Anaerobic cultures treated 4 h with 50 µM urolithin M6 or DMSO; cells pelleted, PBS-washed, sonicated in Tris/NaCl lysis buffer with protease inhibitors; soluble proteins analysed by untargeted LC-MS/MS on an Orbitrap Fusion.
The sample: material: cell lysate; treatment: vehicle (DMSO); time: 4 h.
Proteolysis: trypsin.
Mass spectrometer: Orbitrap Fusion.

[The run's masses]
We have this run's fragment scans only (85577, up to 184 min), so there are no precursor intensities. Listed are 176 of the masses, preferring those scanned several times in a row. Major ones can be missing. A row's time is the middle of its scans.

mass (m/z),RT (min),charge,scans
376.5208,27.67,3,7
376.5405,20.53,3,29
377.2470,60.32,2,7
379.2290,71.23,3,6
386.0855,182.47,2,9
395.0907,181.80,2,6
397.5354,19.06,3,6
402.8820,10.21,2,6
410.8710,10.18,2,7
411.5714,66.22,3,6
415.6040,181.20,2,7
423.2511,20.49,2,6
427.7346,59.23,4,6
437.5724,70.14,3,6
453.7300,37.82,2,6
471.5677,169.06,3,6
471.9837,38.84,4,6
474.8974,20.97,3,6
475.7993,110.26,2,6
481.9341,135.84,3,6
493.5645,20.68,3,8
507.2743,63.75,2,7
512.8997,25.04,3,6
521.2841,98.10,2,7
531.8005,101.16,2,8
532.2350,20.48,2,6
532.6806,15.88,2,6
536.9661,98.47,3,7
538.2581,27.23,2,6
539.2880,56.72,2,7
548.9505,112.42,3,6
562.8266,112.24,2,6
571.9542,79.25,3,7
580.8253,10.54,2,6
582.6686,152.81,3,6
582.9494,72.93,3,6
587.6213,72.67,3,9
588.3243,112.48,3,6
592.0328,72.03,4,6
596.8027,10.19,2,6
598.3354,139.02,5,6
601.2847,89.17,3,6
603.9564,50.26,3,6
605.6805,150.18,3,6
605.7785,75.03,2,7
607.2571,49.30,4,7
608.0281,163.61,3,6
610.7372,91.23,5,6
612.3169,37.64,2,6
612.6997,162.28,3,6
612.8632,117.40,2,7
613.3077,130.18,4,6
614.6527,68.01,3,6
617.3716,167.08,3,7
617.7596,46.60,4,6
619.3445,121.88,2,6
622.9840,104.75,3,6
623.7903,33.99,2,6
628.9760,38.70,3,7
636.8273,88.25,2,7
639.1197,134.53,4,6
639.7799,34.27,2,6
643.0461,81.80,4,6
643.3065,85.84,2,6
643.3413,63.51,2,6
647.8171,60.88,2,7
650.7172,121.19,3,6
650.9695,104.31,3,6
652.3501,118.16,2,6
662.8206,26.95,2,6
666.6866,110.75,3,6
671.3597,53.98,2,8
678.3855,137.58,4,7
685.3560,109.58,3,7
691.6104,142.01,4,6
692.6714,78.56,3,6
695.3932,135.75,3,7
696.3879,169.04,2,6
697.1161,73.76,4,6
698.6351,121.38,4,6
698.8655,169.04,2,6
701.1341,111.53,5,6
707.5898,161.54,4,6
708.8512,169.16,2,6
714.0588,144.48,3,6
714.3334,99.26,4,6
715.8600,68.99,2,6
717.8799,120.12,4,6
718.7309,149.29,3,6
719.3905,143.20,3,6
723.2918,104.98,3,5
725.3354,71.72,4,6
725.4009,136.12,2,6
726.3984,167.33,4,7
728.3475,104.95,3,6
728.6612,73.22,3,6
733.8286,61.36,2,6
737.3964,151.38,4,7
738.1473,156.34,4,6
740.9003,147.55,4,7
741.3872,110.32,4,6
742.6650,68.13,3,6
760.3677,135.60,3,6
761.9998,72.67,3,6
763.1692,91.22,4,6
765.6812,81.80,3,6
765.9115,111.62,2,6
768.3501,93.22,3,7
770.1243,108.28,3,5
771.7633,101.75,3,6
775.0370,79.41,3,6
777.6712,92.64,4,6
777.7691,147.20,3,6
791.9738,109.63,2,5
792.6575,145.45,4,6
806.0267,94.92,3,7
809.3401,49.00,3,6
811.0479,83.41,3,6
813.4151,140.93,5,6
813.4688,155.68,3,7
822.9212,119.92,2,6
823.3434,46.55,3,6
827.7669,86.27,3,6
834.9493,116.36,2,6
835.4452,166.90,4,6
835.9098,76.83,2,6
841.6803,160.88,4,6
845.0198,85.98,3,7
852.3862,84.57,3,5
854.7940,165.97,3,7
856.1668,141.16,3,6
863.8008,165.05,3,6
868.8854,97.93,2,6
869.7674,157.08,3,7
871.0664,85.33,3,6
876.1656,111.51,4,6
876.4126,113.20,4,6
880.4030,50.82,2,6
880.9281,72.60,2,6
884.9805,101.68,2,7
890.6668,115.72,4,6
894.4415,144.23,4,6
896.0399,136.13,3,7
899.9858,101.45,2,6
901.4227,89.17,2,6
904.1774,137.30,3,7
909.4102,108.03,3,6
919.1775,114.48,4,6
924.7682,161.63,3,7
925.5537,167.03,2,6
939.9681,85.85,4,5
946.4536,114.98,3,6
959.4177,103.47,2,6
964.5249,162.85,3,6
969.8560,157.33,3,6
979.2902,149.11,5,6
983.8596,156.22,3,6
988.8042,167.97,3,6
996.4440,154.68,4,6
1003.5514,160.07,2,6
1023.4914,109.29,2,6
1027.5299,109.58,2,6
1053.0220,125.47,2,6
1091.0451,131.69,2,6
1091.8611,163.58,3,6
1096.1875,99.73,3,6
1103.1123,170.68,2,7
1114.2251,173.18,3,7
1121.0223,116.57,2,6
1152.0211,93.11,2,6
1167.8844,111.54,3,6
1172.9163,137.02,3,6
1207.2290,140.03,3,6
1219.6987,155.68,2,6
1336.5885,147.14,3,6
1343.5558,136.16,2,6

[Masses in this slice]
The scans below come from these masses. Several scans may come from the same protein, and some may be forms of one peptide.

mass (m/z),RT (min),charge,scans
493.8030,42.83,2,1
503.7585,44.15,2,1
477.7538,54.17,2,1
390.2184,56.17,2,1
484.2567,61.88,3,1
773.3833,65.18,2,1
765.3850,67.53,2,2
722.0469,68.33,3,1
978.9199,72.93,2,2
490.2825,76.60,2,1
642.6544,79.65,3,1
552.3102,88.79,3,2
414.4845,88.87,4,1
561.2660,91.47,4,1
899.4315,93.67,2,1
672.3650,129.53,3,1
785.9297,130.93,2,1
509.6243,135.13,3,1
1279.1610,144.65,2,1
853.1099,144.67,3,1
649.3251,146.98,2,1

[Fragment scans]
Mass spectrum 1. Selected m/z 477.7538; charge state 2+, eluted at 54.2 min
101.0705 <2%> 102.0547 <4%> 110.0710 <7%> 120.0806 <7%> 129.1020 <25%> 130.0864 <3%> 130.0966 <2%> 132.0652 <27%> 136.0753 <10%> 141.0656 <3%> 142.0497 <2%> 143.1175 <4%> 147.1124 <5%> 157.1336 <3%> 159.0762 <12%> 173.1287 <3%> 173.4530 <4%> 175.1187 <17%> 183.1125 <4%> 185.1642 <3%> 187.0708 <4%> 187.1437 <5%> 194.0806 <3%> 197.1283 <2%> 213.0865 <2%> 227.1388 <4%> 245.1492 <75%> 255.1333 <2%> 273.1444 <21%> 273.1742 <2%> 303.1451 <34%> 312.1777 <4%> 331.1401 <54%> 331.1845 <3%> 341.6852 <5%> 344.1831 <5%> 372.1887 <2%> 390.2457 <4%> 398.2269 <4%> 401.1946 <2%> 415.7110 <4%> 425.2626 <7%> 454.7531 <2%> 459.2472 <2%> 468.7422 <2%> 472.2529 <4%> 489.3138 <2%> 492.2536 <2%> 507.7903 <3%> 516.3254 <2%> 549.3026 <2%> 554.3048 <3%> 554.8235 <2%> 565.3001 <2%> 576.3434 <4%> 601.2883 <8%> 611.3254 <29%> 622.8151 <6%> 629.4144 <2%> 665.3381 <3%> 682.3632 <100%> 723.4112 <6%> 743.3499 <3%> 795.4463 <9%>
Leading candidate: TALDEIHR
Estimated confidence: weak, 50%
From: Uncharacterized protein (GPL26_00640, A0AA41FA92, Enterocloster citroniae), if the peptide is right
Explained peaks: 175.12: y1; 110.07: Imm-H; 425.26: y3; 102.05: Imm-E; 312.18: y2; 554.30: y4; 468.74: precursor-H2O(2+)

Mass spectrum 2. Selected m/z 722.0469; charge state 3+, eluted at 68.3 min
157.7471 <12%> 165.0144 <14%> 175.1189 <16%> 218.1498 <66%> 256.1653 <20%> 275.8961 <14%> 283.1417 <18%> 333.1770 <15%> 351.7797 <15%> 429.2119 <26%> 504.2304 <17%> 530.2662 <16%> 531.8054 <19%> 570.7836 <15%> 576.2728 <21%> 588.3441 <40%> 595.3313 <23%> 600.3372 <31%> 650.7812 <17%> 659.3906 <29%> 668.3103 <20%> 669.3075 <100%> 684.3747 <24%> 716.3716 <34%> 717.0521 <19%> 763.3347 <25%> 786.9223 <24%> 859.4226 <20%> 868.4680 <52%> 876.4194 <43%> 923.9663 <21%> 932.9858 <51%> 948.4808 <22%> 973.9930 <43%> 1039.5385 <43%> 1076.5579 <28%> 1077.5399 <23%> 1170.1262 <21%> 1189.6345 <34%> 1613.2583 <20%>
Leading candidate: NGKEYGNLVLQDKTGTIDAK
Estimated confidence: very strong, 99%
From: a variant or close relative of 3'-5' exoribonuclease (ABID13_004091, A0A3E2VRI4, Enterocloster citroniae)
Explained peaks: 218.15: y2; 868.47: y16(2+); 932.99: y17(2+); 973.99: b18(2+); 876.42: b8; 716.37: precursor-NH3(3+); 1189.63: y11; 1076.56: y10; 429.21: b4; 763.33: b7; 786.92: y15(2+); 595.33: y11(2+); 923.97: y17-H2O(2+); 283.14: b3-NH3; 530.27: y10-NH3(2+); 333.18: y3

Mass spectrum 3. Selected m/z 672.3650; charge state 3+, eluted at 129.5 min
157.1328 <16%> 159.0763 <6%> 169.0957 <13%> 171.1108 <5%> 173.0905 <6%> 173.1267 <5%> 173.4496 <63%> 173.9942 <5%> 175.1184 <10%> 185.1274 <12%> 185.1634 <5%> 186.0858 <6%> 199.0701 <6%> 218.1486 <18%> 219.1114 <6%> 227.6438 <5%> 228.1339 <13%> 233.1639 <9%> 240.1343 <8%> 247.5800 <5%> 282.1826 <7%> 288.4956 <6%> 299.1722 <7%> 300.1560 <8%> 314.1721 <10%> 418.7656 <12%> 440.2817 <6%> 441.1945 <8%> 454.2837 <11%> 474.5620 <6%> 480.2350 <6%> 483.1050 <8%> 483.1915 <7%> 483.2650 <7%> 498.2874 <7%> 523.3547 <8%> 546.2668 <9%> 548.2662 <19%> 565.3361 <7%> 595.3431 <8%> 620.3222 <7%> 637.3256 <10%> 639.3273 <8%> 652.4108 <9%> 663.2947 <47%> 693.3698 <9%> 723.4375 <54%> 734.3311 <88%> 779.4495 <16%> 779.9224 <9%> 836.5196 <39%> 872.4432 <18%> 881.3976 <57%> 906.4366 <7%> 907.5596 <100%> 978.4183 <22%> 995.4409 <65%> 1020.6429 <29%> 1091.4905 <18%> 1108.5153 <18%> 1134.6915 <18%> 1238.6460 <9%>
Leading candidate: KPALLEALALNFADNTDAK
Estimated confidence: very strong, 99%
From: 3'-5' exoribonuclease (ABID13_004091, A0A3E2VRI4, Enterocloster citroniae)
Explained peaks: 907.56: b9; 734.33: y7; 995.44: y9; 881.40: y8; 723.44: b7; 663.29: y6; 836.52: b8; 1020.64: b10; 978.42: y9-NH3; 548.27: y5; 1134.69: b11; 1091.49: y10-NH3; 1108.52: y10; 218.15: y2; 157.13: int AL-CO; 169.10: int PA; 228.13: int LN; 418.77: b8(2+); 185.13: int AL; 454.28: b9(2+); 314.17: int LEA; 595.34: int PALLEA; 523.35: b5; 299.17: int ALN; 282.18: int PAL; 219.11: int FA

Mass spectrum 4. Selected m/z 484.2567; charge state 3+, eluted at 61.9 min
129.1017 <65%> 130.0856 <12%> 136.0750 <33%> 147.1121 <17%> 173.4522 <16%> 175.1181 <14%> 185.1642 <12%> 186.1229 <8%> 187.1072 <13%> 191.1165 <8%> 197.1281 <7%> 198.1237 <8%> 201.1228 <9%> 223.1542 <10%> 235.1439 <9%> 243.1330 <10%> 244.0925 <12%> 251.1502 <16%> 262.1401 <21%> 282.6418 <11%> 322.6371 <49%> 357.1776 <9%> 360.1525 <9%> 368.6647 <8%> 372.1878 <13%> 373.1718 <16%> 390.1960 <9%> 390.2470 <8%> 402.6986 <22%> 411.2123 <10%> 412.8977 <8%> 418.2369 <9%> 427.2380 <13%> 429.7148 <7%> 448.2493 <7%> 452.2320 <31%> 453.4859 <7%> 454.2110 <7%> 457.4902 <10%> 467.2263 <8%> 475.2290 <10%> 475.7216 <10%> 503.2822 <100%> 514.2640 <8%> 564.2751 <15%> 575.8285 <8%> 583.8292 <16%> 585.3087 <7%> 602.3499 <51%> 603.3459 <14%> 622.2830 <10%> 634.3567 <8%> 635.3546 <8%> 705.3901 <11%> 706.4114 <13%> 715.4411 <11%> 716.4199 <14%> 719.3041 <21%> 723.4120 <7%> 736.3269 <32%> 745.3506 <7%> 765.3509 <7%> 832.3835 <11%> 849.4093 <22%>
Leading candidate: SGKEYGNLVLQDK
Estimated confidence: very strong, 99%
From: 3'-5' exoribonuclease (ABID13_004091, A0A3E2VRI4, Enterocloster citroniae)
Explained peaks: 503.28: y4; 129.10: y1-H2O; 602.35: y5; 136.08: Imm-Y; 736.33: b7; 849.41: b8; 262.14: y2; 719.30: b7-NH3; 147.11: y1; 373.17: y3-NH3; 372.19: y3-H2O; 130.09: y1-NH3; 832.38: b8-NH3; 715.44: y6; 622.28: b6; 357.18: int LQD; 360.15: b7-NH3(2+); 390.20: y3; 368.66: b7(2+)

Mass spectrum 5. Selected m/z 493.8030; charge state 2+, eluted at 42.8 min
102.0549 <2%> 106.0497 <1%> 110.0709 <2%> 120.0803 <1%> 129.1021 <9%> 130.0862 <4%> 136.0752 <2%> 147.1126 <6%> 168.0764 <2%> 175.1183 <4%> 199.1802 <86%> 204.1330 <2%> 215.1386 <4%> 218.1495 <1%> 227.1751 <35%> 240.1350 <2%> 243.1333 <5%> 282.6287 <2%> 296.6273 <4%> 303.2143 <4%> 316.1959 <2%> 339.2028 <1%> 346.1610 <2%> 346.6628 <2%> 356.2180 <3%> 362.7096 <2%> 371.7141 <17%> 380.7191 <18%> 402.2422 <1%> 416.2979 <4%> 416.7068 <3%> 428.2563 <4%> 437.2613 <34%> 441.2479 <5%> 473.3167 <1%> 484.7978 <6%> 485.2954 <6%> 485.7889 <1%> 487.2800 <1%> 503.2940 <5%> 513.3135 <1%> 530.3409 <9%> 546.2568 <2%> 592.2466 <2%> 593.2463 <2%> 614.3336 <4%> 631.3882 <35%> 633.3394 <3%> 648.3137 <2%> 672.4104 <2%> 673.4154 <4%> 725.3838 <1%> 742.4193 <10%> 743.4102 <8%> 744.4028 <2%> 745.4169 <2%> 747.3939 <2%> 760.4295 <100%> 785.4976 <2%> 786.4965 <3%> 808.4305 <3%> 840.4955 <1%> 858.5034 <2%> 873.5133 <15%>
Leading candidate: LLETNIRK
Estimated confidence: very strong, 99%
From: 3'-5' exoribonuclease (ABID13_004091, A0A3E2VRI4, Enterocloster citroniae)
Explained peaks: 760.43: y6; 199.18: a2; 227.18: b2; 631.39: y5; 437.26: y7(2+); 380.72: y6(2+); 371.71: y6-H2O(2+); 873.51: y7; 742.42: y6-H2O; 530.34: y4; 129.10: y1-H2O; 743.41: y6-NH3; 485.30: precursor-H2O(2+) M+1; 484.80: precursor-H2O(2+); 147.11: y1; 243.13: int LE; 215.14: int LE-CO; 303.21: y2; 130.09: y1-NH3; 416.30: y3; 428.26: y7-H2O(2+); 356.22: b3; 316.20: y5(2+); 102.05: Imm-E; 840.50: b7; 513.31: y4-NH3

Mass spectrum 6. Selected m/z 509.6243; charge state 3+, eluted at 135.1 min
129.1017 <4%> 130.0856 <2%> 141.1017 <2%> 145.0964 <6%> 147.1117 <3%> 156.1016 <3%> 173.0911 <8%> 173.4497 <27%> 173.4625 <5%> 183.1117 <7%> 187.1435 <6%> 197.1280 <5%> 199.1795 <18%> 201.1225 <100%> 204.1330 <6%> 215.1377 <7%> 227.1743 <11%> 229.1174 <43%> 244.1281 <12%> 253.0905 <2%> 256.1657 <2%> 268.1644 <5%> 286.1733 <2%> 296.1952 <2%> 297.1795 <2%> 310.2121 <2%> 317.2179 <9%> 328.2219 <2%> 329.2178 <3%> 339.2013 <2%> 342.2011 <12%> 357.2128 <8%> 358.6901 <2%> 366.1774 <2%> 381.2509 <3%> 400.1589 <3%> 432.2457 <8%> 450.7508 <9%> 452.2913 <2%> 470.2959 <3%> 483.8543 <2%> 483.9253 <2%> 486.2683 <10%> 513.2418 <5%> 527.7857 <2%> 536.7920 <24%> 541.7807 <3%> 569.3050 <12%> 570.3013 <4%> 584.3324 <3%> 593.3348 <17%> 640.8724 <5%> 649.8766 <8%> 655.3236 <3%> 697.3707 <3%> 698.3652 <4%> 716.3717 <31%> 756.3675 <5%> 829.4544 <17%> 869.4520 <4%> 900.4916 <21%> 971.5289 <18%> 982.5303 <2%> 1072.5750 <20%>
Leading candidate: DLLLTAAIFHDIGK
Estimated confidence: weak, 50%
Other contenders: DLLITAAIFHDLGK, weak, 50%
From: 3'-5' exoribonuclease (ABID13_004091, A0A3E2VRI4, Enterocloster citroniae)
Explained peaks (best match): 201.12: a2; 229.12: b2; 716.37: y6; 536.79: y10(2+); 900.49: y8; 1072.58: y10; 971.53: y9; 199.18: int LL-CO; 829.45: y7; 593.33: y11(2+); 244.13: int TAA; 569.31: y5; 342.20: b3; 227.17: int LL; 486.27: y9(2+); 317.22: y3; 450.75: y8(2+); 432.25: y4; 649.88: y12(2+); 357.21: int LTAA; 173.09: int TA; 215.14: int LT; 204.13: y2; 187.14: int LT-CO; 145.10: int TA-CO; 640.87: y12-H2O(2+); 268.16: int LTA-H2O; 513.24: int IFHD; 197.13: int LT-H2O; 129.10: y1-H2O; 698.37: y6-H2O; 400.16: int FHD; 147.11: y1; 584.33: y11-H2O(2+); 328.22: int LLT; 358.69: y6(2+); 527.79: y10-H2O(2+); 310.21: int LLT-H2O; 253.09: int HD; 366.18: int HDI; 286.17: int LTA; 130.09: y1-NH3; 256.17: int AAI

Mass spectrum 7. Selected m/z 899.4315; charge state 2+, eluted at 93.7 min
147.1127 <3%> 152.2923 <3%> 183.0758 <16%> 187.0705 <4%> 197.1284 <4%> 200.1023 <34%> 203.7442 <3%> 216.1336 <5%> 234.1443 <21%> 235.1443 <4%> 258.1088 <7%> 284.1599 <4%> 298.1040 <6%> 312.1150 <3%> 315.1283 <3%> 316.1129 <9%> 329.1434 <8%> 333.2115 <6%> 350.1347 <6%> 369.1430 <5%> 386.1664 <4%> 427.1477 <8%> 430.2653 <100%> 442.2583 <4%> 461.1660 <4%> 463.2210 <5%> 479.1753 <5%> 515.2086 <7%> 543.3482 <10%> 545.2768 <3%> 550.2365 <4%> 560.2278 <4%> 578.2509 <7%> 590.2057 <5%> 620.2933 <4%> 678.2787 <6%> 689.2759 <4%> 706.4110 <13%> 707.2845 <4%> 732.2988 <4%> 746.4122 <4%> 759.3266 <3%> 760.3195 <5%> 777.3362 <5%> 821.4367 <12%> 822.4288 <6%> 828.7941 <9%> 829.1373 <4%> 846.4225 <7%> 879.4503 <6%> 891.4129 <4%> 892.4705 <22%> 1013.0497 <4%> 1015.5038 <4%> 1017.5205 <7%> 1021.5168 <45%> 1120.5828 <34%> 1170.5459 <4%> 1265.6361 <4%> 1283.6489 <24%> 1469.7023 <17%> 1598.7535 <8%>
Leading candidate: AQEGEYVEADYLPVSK
Estimated confidence: very strong, 99%
From: 3'-5' exoribonuclease (ABID13_004091, A0A3E2VRI4, Enterocloster citroniae)
Explained peaks: 430.27: y4; 1021.52: y9; 200.10: b2; 1120.58: y10; 1283.65: y11; 892.47: y8; 234.14: y2; 1469.70: y13; 183.08: b2-NH3; 706.41: y6; 821.44: y7; 543.35: y5; 316.11: int EGE; 329.14: b3; 1598.75: y14; 515.21: b5; 258.11: int QE; 298.10: int EGE-H2O; 678.28: b6; 333.21: y3; 350.13: int GEY; 760.32: b7-NH3; 369.14: b4-NH3; 479.18: int EGEY; 216.13: y2-H2O; 777.34: b7; 187.07: int EG; 197.13: int PV; 1265.64: y11-H2O; 386.17: b4; 284.16: int PVS; 759.33: b7-H2O; 315.13: int QEG; 312.12: b3-NH3; 147.11: y1

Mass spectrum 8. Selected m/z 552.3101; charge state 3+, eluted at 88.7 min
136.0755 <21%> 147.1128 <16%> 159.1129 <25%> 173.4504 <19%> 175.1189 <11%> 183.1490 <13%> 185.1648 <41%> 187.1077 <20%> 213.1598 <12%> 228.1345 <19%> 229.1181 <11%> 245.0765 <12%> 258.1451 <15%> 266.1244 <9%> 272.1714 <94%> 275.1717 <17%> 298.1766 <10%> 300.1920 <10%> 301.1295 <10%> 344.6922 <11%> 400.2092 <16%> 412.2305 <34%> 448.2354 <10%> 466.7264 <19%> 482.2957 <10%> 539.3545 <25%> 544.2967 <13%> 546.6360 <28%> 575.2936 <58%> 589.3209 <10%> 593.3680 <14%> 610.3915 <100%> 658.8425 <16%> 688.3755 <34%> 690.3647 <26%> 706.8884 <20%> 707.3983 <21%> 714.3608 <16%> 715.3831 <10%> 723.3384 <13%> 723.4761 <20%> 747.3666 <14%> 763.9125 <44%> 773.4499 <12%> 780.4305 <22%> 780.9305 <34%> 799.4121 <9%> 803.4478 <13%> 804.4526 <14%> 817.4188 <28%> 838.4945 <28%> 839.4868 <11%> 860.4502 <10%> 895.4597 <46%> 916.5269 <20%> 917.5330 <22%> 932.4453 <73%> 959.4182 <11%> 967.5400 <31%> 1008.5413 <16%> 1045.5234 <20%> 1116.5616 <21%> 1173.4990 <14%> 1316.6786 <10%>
Leading candidate: KPLSIAIDELYHQK
Estimated confidence: very strong, 99%
From: DNA-directed RNA polymerase subunit omega (rpoZ, A0ABV1DB95, Enterocloster hominis)
Explained peaks: 610.39: b6; 932.45: y7; 575.29: y4; 763.91: y13(2+); 688.38: y5; 412.23: y3; 967.54: b9; 546.64: precursor-NH3(3+); 817.42: y6; 838.49: b8; 539.35: b5; 136.08: Imm-Y; 1116.56: y9; 723.48: b7; 1045.52: y8; 466.73: y7(2+); 275.17: y2; 400.21: y6-H2O(2+); 147.11: y1; 658.84: y11(2+); 258.15: y2-NH3; 593.37: b6-NH3; 245.08: int DE; 229.12: int ID; 344.69: y5(2+); 1316.68: y11; 482.30: int PLSIA; 715.38: y12(2+); 301.13: int YH; 298.18: int PLS; 799.41: y6-H2O; 266.12: int HQ
Further peaks fit a co-eluting peptide: SVLLTAEELK/2 at m/z 551.82, with 187.11: b2; 300.19: b3; 589.32: y5; 690.36: y6; 803.45: y7; 916.53: y8

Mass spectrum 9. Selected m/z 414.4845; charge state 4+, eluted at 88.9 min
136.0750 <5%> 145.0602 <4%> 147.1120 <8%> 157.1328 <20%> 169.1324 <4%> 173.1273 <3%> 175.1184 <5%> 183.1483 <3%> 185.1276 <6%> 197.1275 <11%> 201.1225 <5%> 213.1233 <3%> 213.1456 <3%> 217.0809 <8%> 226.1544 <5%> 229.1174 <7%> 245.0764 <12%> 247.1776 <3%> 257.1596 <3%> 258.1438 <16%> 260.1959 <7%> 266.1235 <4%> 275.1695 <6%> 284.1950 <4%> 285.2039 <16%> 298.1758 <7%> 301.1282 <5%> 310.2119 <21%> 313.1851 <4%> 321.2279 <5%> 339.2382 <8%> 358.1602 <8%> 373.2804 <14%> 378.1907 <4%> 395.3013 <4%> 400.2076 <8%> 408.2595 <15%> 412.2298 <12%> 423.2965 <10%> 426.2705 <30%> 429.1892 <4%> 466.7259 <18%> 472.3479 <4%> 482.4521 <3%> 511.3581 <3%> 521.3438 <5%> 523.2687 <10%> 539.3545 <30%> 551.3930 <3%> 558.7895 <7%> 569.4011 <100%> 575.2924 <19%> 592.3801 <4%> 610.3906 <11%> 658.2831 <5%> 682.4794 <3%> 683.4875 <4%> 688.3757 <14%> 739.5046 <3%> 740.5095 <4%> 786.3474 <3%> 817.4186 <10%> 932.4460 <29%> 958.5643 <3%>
The same neutral mass as scan 8, at another charge and at about the same time. The peaks in common include scan 8's y1, y2, y3, y4, y5, y6, y7 and y7(2+).
Leading candidate: KPLSIAIDELYHQK
Estimated confidence: very strong, 99%
From: DNA-directed RNA polymerase subunit omega (rpoZ, A0ABV1DB95, Enterocloster hominis)
Explained peaks: 539.35: b5; 426.27: b4; 932.45: y7; 157.13: int IA-CO; 575.29: y4; 466.73: y7(2+); 258.14: y2-NH3; 408.26: b4-H2O; 688.38: y5; 245.08: int DE; 412.23: y3; 610.39: b6; 817.42: y6; 523.27: y8(2+); 358.16: int IDE; 400.21: y6-H2O(2+); 339.24: b3; 147.11: y1; 217.08: int DE-CO; 298.18: int PLS; 229.12: int ID; 558.79: y9(2+); 275.17: y2; 185.13: int IA; 136.08: Imm-Y; 226.15: b2; 201.12: int LS; 301.13: int YH; 521.34: b5-H2O; 321.23: b3-H2O; 592.38: b6-H2O; 429.19: int YHQ; 266.12: int HQ; 257.16: y2-H2O; 173.13: int LS-CO; 511.36: a5

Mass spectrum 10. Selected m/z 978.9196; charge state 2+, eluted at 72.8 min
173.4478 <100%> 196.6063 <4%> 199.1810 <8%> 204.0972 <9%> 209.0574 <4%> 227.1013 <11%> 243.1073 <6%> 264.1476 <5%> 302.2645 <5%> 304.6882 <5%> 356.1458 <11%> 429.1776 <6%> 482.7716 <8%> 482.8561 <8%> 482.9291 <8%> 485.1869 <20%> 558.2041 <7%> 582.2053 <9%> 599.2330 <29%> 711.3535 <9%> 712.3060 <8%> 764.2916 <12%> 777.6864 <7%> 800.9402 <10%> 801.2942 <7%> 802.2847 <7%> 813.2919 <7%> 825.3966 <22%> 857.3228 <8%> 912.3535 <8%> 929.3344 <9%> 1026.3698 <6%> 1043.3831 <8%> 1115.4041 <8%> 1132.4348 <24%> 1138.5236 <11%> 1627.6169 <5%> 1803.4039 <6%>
Leading candidate: ILPEEENPSEEDENQNA
Estimated confidence: strong, 90%
From: DNA-directed RNA polymerase subunit omega (rpoZ, A0ABV1DB95, Enterocloster hominis)
Explained peaks: 599.23: int PEEEN; 1132.43: y10; 825.40: b7; 485.19: int PEEE; 356.15: int PEE; 1138.52: b10; 204.10: y2; 711.35: b6; 1115.40: y10-NH3; 199.18: a2; 558.20: int PSEED; 802.28: y7-NH3; 801.29: y7-H2O

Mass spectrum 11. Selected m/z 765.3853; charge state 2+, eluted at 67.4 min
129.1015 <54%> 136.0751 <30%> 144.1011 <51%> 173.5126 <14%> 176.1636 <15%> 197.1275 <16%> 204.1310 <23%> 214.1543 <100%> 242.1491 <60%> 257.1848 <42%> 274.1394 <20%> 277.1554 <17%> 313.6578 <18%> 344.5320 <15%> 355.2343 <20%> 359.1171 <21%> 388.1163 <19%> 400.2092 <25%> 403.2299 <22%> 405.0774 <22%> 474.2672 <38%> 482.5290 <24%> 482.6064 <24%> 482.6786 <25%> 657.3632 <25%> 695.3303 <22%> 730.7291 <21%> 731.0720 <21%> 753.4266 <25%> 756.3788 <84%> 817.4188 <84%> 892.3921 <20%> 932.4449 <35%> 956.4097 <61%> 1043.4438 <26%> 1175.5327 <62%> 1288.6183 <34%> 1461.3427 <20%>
Leading candidate: QIIGGEDPM[+15.9949]VAGAAGK
Estimated confidence: strong, 90%
From: a variant or close relative of DNA-directed RNA polymerase subunit omega (rpoZ, A0ABV1DB95, Enterocloster hominis)
Explained peaks: 214.15: a2; 817.42: y9; 756.38: precursor-H2O(2+); 1175.53: y13; 242.15: b2; 129.10: y1-H2O; 474.27: y6; 932.44: y10; 1288.62: y14; 753.43: y9-CH4SO; 204.13: y2; 695.33: b7-H2O; 403.23: y5; 359.12: int GGED; 355.23: b3

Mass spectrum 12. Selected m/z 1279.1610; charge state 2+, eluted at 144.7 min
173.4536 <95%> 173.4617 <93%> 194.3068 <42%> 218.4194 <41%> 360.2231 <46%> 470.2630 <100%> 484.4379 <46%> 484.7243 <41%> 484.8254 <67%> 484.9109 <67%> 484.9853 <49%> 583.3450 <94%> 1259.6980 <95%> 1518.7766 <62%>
Leading candidate: AGVEIIAQQEGSDPAAVIYDAVAAAK
Estimated confidence: weak, 60%
From: Signal recognition particle receptor FtsY (ftsY, C0DA12, [Clostridium] asparagiforme), if the peptide is right
Explained peaks: 470.26: b5; 1259.70: y13; 583.35: b6; 1518.78: y16; 360.22: y4

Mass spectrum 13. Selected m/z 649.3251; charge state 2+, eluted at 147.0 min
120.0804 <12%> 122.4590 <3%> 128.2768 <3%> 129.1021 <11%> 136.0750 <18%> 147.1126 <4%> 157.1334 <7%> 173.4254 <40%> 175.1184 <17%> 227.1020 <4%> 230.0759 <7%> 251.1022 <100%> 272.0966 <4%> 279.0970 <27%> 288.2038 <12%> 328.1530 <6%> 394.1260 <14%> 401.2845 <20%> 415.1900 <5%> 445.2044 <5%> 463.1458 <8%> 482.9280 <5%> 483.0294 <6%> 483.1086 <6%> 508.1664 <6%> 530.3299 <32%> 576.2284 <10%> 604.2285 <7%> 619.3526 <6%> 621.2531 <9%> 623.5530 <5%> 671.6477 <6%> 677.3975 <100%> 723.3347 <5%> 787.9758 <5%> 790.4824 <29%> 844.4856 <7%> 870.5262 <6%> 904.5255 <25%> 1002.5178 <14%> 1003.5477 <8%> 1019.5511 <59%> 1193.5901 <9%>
Leading candidate: DYDNLFELLR
Estimated confidence: very strong, 99%
From: Arginine dihydrolase ArgZ/ArgE-like C-terminal second subdomain domain-containing protein (WMQ36_07085, A0ABV1D2V4, Enterocloster hominis)
Explained peaks: 677.40: y5; 251.10: a2; 1019.55: y8; 530.33: y4; 790.48: y6; 279.10: b2; 904.53: y7; 401.28: y3; 136.08: Imm-Y; 175.12: y1; 1002.52: y8-NH3; 394.13: b3; 288.20: y2; 120.08: Imm-F; 621.25: b5; 604.23: b5-NH3; 230.08: int DN; 508.17: b4

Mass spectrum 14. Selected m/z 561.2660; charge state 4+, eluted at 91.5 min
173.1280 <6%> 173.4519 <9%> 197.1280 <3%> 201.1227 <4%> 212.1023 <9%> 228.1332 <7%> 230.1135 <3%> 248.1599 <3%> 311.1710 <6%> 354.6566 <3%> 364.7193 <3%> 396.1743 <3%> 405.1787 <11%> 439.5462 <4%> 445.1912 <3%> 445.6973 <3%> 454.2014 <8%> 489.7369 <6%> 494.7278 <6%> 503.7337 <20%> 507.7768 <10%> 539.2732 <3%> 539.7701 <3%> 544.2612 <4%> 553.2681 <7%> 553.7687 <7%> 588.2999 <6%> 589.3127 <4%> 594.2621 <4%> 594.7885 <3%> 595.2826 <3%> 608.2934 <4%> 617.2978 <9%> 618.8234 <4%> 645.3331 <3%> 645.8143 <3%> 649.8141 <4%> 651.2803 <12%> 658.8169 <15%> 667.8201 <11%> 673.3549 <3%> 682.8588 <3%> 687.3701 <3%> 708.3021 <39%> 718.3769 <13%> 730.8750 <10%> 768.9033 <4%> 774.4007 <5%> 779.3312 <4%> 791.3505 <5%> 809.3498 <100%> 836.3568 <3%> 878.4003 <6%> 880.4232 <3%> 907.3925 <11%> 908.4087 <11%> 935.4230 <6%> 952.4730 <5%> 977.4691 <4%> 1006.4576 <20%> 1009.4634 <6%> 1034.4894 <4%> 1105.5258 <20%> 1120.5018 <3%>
Leading candidate: unknown

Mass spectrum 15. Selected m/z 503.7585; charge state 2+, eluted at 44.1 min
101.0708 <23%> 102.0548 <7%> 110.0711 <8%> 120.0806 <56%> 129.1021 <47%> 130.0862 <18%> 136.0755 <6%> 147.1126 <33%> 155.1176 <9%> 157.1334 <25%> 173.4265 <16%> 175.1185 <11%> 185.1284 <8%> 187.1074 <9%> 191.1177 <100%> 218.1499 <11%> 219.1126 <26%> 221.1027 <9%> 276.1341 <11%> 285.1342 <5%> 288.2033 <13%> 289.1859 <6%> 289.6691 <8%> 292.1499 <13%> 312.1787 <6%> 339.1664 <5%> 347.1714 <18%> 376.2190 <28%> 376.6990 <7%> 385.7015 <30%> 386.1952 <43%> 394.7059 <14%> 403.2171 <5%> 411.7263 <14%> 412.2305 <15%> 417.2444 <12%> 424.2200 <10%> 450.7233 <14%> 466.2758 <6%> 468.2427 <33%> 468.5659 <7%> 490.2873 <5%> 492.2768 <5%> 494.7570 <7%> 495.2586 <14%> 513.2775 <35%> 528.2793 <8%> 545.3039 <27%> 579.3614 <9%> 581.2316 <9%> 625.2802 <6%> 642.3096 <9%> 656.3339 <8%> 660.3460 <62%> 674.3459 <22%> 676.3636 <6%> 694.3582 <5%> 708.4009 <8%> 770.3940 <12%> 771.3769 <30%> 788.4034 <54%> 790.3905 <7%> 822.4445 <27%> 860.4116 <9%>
Leading candidate: AFQFHSAAK
Estimated confidence: very strong, 99%
From: 3'-5' exoribonuclease (ABID13_004091, A0A3E2VRI4, Enterocloster citroniae)
Explained peaks: 191.12: a2; 660.35: y6; 120.08: Imm-F; 788.40: y7; 129.10: y1-H2O; 386.20: y7-NH3(2+); 513.28: y5; 147.11: y1; 468.24: y8(2+); 771.38: y7-NH3; 385.70: y7-H2O(2+); 376.22: y4; 219.11: b2; 101.07: Imm-Q; 347.17: b3; 130.09: y1-NH3; 394.71: y7(2+); 770.39: y7-H2O; 276.13: int FQ; 218.15: y2; 860.41: b8; 110.07: Imm-H; 494.76: precursor-H2O(2+); 289.19: y3; 285.13: int FH

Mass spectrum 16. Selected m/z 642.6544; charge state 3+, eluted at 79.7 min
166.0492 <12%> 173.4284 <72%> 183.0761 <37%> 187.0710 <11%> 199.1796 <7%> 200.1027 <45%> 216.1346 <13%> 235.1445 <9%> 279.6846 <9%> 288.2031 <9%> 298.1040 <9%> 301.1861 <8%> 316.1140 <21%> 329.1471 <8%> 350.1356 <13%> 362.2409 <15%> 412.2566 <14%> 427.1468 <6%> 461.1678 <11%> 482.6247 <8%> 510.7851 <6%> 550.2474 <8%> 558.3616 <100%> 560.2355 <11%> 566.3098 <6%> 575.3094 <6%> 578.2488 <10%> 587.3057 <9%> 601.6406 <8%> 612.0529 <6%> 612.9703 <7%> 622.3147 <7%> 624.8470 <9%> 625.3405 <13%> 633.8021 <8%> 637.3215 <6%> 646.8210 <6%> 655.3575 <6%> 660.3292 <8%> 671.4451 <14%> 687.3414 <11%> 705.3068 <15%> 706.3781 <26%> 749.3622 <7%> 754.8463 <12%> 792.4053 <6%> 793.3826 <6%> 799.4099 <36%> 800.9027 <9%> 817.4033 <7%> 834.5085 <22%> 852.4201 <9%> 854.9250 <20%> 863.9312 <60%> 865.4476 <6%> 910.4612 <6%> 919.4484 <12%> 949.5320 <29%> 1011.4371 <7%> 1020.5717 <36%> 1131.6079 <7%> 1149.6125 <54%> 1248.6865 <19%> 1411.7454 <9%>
Against scan 7, this peptide measures about 128.09 Da heavier. The peaks in common include that scan's b2 and b3. Shifted by that mass: scan 7's y2 to 362.24 (y3 here), y4 to 558.36 (y5 here), y5 to 671.45 (y6 here), y6 to 834.51 (y7 here), y7 to 949.53 (y8 here).
Leading candidate: AQEGEYVEADYLPVSKK
Estimated confidence: very strong, 99%
From: 3'-5' exoribonuclease (ABID13_004091, A0A3E2VRI4, Enterocloster citroniae)
Explained peaks: 558.36: y5; 863.93: y15(2+); 1149.61: y10; 200.10: b2; 183.08: b2-NH3; 1020.57: y9; 799.41: y14(2+); 949.53: y8; 706.38: y12(2+); 834.51: y7; 316.11: int EGE; 854.93: y15-H2O(2+); 1248.69: y11; 362.24: y3; 671.45: y6; 412.26: int PVSK; 350.14: int GEY; 216.13: int SK; 919.45: y16-NH3(2+); 187.07: int EG; 279.68: y5(2+); 298.10: int EGE-H2O; 624.85: y11(2+); 1411.75: y12; 329.15: b3; 1131.61: y10-H2O; 575.31: y10(2+); 510.79: y9(2+); 566.31: y10-H2O(2+)

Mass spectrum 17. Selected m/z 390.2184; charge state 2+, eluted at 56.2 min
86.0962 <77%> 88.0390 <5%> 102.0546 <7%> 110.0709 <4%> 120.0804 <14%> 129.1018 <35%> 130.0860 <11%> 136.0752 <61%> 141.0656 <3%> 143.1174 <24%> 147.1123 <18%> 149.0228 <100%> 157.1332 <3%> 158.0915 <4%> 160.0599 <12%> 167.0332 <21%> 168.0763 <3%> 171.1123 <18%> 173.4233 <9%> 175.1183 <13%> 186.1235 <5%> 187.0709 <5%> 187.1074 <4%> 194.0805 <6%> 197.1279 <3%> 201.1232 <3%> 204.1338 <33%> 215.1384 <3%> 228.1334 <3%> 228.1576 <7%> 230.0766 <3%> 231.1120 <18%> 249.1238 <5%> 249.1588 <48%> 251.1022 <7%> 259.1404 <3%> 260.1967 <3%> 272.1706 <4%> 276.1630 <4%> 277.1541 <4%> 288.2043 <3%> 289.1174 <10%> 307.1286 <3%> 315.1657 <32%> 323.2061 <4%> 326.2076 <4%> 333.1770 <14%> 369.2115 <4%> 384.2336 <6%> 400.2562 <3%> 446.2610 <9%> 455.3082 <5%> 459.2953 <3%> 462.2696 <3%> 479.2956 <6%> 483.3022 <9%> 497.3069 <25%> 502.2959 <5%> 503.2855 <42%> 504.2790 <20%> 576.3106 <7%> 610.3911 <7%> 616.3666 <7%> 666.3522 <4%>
Leading candidate: YIGIGEK
Estimated confidence: strong, 90%
From: Signal recognition particle receptor FtsY (ftsY, C0DA12, [Clostridium] asparagiforme)
Explained peaks: 86.10: Imm-L/I; 136.08: Imm-Y; 249.16: a2; 503.29: y5; 129.10: y1-H2O; 315.17: y3-H2O; 143.12: int IG-CO; 504.28: b5; 147.11: y1; 171.11: int IG; 333.18: y3; 130.09: y1-NH3; 446.26: y4; 616.37: y6; 102.05: Imm-E; 187.07: int GE; 277.15: b2; 228.13: int GIG; 259.14: b2-H2O

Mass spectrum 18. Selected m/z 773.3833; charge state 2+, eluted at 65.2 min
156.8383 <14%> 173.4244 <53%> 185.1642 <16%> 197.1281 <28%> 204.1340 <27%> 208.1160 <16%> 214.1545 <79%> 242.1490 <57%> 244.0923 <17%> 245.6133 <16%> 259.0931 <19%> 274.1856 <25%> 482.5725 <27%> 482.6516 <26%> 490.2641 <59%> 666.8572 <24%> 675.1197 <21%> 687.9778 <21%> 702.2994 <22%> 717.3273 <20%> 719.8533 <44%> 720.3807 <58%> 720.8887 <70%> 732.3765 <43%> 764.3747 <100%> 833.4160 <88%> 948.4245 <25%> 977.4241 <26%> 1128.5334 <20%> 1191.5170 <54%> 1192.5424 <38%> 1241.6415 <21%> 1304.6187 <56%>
Leading candidate: QIIGGEDPM[+15.9949]VSGAAGK
Estimated confidence: moderate, 80%
From: DNA-directed RNA polymerase subunit omega (rpoZ, A0ABV1DB95, Enterocloster hominis), if the peptide is right
Explained peaks: 764.37: precursor-H2O(2+); 833.42: y9; 214.15: a2; 490.26: y6; 242.15: b2; 1304.62: y14; 1191.52: y13; 204.13: y2; 244.09: int GGE

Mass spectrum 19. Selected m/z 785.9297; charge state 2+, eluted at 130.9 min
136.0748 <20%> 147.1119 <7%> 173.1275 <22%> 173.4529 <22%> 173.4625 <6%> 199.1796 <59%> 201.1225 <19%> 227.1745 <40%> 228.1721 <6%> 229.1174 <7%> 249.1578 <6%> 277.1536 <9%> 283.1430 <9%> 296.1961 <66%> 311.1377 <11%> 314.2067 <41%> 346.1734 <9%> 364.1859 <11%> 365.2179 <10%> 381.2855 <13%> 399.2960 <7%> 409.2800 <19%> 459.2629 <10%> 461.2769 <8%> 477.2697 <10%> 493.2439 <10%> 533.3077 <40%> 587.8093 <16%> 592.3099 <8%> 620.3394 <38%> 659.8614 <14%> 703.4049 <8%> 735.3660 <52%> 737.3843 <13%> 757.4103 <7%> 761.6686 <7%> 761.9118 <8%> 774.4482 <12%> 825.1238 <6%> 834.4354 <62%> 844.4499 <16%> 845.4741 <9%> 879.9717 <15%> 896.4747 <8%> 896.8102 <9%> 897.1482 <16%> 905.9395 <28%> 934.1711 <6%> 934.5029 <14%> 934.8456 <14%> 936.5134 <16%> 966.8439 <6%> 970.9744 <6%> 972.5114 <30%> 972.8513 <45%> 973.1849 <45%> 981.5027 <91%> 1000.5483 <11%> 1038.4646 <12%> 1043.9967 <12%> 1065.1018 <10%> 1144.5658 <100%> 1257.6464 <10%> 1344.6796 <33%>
Leading candidate: LLSIYFVDSPAFAK
Estimated confidence: very strong, 99%
From: 3'-5' exoribonuclease (ABID13_004091, A0A3E2VRI4, Enterocloster citroniae)
Explained peaks: 1144.57: y10; 981.50: y9; 296.20: b3-H2O; 834.44: y8; 199.18: a2; 735.37: y7; 314.21: b3; 227.17: b2; 533.31: y5; 620.34: y6; 1344.68: y12; 136.07: Imm-Y; 201.12: y2-NH3; 409.28: b4-H2O; 311.14: int YF; 364.19: int SIY; 1257.65: y11; 365.22: y3; 477.27: int LSIY; 277.15: int IY; 346.17: int SIY-H2O; 283.14: int YF-CO; 147.11: y1; 249.16: int IY-CO

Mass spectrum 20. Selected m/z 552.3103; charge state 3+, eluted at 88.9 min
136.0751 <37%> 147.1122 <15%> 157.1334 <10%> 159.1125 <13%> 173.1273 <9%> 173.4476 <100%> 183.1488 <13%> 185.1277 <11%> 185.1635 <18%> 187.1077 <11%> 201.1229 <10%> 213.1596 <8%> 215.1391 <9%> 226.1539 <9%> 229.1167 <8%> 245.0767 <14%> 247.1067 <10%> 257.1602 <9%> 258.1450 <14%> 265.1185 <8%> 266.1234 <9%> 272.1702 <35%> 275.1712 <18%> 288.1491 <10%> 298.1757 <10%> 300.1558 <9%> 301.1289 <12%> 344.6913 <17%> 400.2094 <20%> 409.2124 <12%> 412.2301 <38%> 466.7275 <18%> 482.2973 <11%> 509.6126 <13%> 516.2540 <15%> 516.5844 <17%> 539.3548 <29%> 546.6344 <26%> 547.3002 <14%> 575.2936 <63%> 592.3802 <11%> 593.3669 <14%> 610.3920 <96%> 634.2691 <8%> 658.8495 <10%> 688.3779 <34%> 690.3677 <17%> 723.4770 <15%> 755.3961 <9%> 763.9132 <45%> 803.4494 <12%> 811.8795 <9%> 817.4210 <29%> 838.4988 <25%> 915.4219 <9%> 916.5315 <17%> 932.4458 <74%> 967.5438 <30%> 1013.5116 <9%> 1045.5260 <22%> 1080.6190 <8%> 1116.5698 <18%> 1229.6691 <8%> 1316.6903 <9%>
Same neutral mass as scan 9, at another charge and at about the same time. Shared peaks include that scan's y1, y2, y3, y4, y5, y6, y7 and y7(2+).
Leading candidate: KPLSIAIDELYHQK
Estimated confidence: very strong, 99%
From: DNA-directed RNA polymerase subunit omega (rpoZ, A0ABV1DB95, Enterocloster hominis)
Explained peaks: 610.39: b6; 932.45: y7; 575.29: y4; 763.91: y13(2+); 412.23: y3; 136.08: Imm-Y; 688.38: y5; 967.54: b9; 539.35: b5; 817.42: y6; 546.63: precursor-NH3(3+); 838.50: b8; 1045.53: y8; 400.21: y6-H2O(2+); 275.17: y2; 1116.57: y9; 466.73: y7(2+); 344.69: y5(2+); 723.48: b7; 147.11: y1; 258.15: y2-NH3; 593.37: b6-NH3; 245.08: int DE; 509.61: y13(3+); 409.21: y6(2+); 301.13: int YH; 482.30: int PLSIA; 185.13: int IA; 592.38: b6-H2O; 658.85: y11(2+); 298.18: int PLS; 157.13: int IA-CO; 201.12: int LS; 288.15: y4(2+); 173.13: int LS-CO; 1316.69: y11; 266.12: int HQ; 755.40: y13-NH3(2+); 257.16: y2-H2O; 226.15: b2; 915.42: y7-NH3; 300.16: int AID; 1080.62: b10; 229.12: int ID

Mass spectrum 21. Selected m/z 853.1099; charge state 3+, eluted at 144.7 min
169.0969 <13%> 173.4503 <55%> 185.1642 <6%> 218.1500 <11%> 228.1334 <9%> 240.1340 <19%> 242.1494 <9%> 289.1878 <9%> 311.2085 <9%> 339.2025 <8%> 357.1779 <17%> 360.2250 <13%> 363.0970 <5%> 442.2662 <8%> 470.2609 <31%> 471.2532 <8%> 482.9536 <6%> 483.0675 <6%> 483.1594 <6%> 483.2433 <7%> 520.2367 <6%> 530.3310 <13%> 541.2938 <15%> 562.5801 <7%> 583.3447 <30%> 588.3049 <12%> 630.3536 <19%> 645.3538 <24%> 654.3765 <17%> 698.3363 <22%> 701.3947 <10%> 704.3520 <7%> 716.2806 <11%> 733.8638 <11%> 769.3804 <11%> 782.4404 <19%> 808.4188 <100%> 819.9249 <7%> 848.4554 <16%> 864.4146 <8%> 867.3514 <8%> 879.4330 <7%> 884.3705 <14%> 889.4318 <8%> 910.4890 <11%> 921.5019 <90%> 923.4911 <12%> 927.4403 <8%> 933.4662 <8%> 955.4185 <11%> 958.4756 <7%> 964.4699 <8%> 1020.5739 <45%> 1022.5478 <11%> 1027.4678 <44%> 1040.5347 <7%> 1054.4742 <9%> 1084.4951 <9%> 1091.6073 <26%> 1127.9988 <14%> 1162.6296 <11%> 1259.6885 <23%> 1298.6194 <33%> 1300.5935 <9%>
Leading candidate: AGVEIIAQQEGSDPAAVIYDAVAAAK
Estimated confidence: very strong, 99%
From: Signal recognition particle receptor FtsY (ftsY, C0DA12, [Clostridium] asparagiforme)
Explained peaks: 808.42: y8; 921.50: y9; 1020.57: y10; 1298.62: b13; 470.26: b5; 583.34: b6; 1091.61: y11; 645.35: y7; 1259.69: y13; 782.44: b8; 630.35: y13(2+); 240.13: int PAA; 357.18: b4; 654.38: b7; 530.33: y6; 169.10: int PA; 360.23: y4; 910.49: b9; 218.15: y2; 1162.63: y12; 242.15: int AAV; 228.13: b3; 289.19: y3; 339.20: int PAAV; 442.27: y5-NH3; 879.43: y18-H2O(2+)

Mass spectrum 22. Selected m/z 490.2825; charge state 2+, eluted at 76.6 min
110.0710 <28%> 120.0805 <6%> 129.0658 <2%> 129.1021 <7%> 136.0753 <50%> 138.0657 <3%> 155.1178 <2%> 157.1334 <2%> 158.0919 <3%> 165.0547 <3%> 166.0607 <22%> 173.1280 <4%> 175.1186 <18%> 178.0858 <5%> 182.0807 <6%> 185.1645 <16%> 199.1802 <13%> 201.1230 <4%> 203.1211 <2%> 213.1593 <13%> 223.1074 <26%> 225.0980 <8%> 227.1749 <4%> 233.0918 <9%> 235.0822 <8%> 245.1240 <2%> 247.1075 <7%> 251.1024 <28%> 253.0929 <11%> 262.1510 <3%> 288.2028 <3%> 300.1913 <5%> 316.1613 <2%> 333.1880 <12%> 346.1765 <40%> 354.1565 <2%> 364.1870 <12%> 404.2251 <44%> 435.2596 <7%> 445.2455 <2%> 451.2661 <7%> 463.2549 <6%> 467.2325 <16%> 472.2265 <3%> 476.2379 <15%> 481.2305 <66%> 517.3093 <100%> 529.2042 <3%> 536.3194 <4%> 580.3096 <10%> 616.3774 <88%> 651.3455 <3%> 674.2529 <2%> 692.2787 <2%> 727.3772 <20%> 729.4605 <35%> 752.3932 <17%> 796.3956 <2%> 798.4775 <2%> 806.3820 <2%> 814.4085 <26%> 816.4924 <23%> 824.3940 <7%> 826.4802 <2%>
Leading candidate: YSIVIAASR
Estimated confidence: very strong, 99%
From: DNA-directed RNA polymerase subunit omega (rpoZ, A0ABV1DB95, Enterocloster hominis)
Explained peaks: 517.31: y5; 616.38: y6; 136.08: Imm-Y; 404.23: y4; 346.18: b3-H2O; 729.46: y7; 251.10: b2; 223.11: a2; 816.49: y8; 175.12: y1; 185.16: int IV-CO; 213.16: int IV; 364.19: b3; 333.19: y3; 233.09: b2-H2O; 435.26: a4; 463.25: b4; 300.19: int SIV; 201.12: int SI; 173.13: int SI-CO; 262.15: y2; 158.09: y1-NH3; 245.12: y2-NH3; 316.16: y3-NH3; 798.48: y8-H2O; 445.25: b4-H2O

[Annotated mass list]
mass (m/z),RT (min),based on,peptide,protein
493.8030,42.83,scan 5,LLETNIRK,3'-5' exoribonuclease (A0A3E2VRI4)
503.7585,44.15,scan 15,AFQFHSAAK,3'-5' exoribonuclease (A0A3E2VRI4)
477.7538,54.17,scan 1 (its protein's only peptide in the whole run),TALDEIHR (uncertain),"Uncharacterized protein (A0AA41FA92), if the peptide is right (rests on one peptide)"
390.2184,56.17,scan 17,YIGIGEK,ftsY
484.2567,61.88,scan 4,SGKEYGNLVLQDK,3'-5' exoribonuclease (A0A3E2VRI4)
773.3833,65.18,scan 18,QIIGGEDPM[+15.9949]VSGAAGK (uncertain),"rpoZ, if the peptide is right"
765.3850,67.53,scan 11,QIIGGEDPM[+15.9949]VAGAAGK,a variant or close relative of rpoZ
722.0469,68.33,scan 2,NGKEYGNLVLQDKTGTIDAK,a variant or close relative of 3'-5' exoribonuclease (A0A3E2VRI4)
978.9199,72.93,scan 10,ILPEEENPSEEDENQNA,rpoZ
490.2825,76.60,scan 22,YSIVIAASR,rpoZ
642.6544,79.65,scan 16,AQEGEYVEADYLPVSKK,3'-5' exoribonuclease (A0A3E2VRI4)
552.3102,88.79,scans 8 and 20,KPLSIAIDELYHQK,rpoZ
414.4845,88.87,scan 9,KPLSIAIDELYHQK,rpoZ
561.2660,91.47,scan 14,not assigned,-
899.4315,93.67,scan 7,AQEGEYVEADYLPVSK,3'-5' exoribonuclease (A0A3E2VRI4)
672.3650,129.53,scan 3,KPALLEALALNFADNTDAK,3'-5' exoribonuclease (A0A3E2VRI4)
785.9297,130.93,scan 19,LLSIYFVDSPAFAK,3'-5' exoribonuclease (A0A3E2VRI4)
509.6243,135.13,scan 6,DLLLTAAIFHDIGK (I or L uncertain),3'-5' exoribonuclease (A0A3E2VRI4)
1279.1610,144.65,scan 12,AGVEIIAQQEGSDPAAVIYDAVAAAK (uncertain),"ftsY, if the peptide is right"
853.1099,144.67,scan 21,AGVEIIAQQEGSDPAAVIYDAVAAAK,ftsY
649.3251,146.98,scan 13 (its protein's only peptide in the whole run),DYDNLFELLR,Arginine dihydrolase ArgZ/ArgE-like C-terminal second subdomain domain-containing protein (A0ABV1D2V4) (rests on one peptide)

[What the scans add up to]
- Scans 2, 3, 4, 5, 6, 7, 15, 16 and 19: 9 peptides of 3'-5' exoribonuclease (ABID13_004091, A0A3E2VRI4, Enterocloster citroniae) or of its close relatives.
- Scans 8, 9, 10, 11, 20 and 22: 4 peptides of DNA-directed RNA polymerase subunit omega (rpoZ, A0ABV1DB95, Enterocloster hominis) or of its close relatives. Scan 18 may belong here too.
- Scans 17 and 21: 2 peptides of Signal recognition particle receptor FtsY (ftsY, C0DA12, [Clostridium] asparagiforme). These scans cover residues 160-185 and 283-289 of its 314 residues. Scan 12 may belong here too.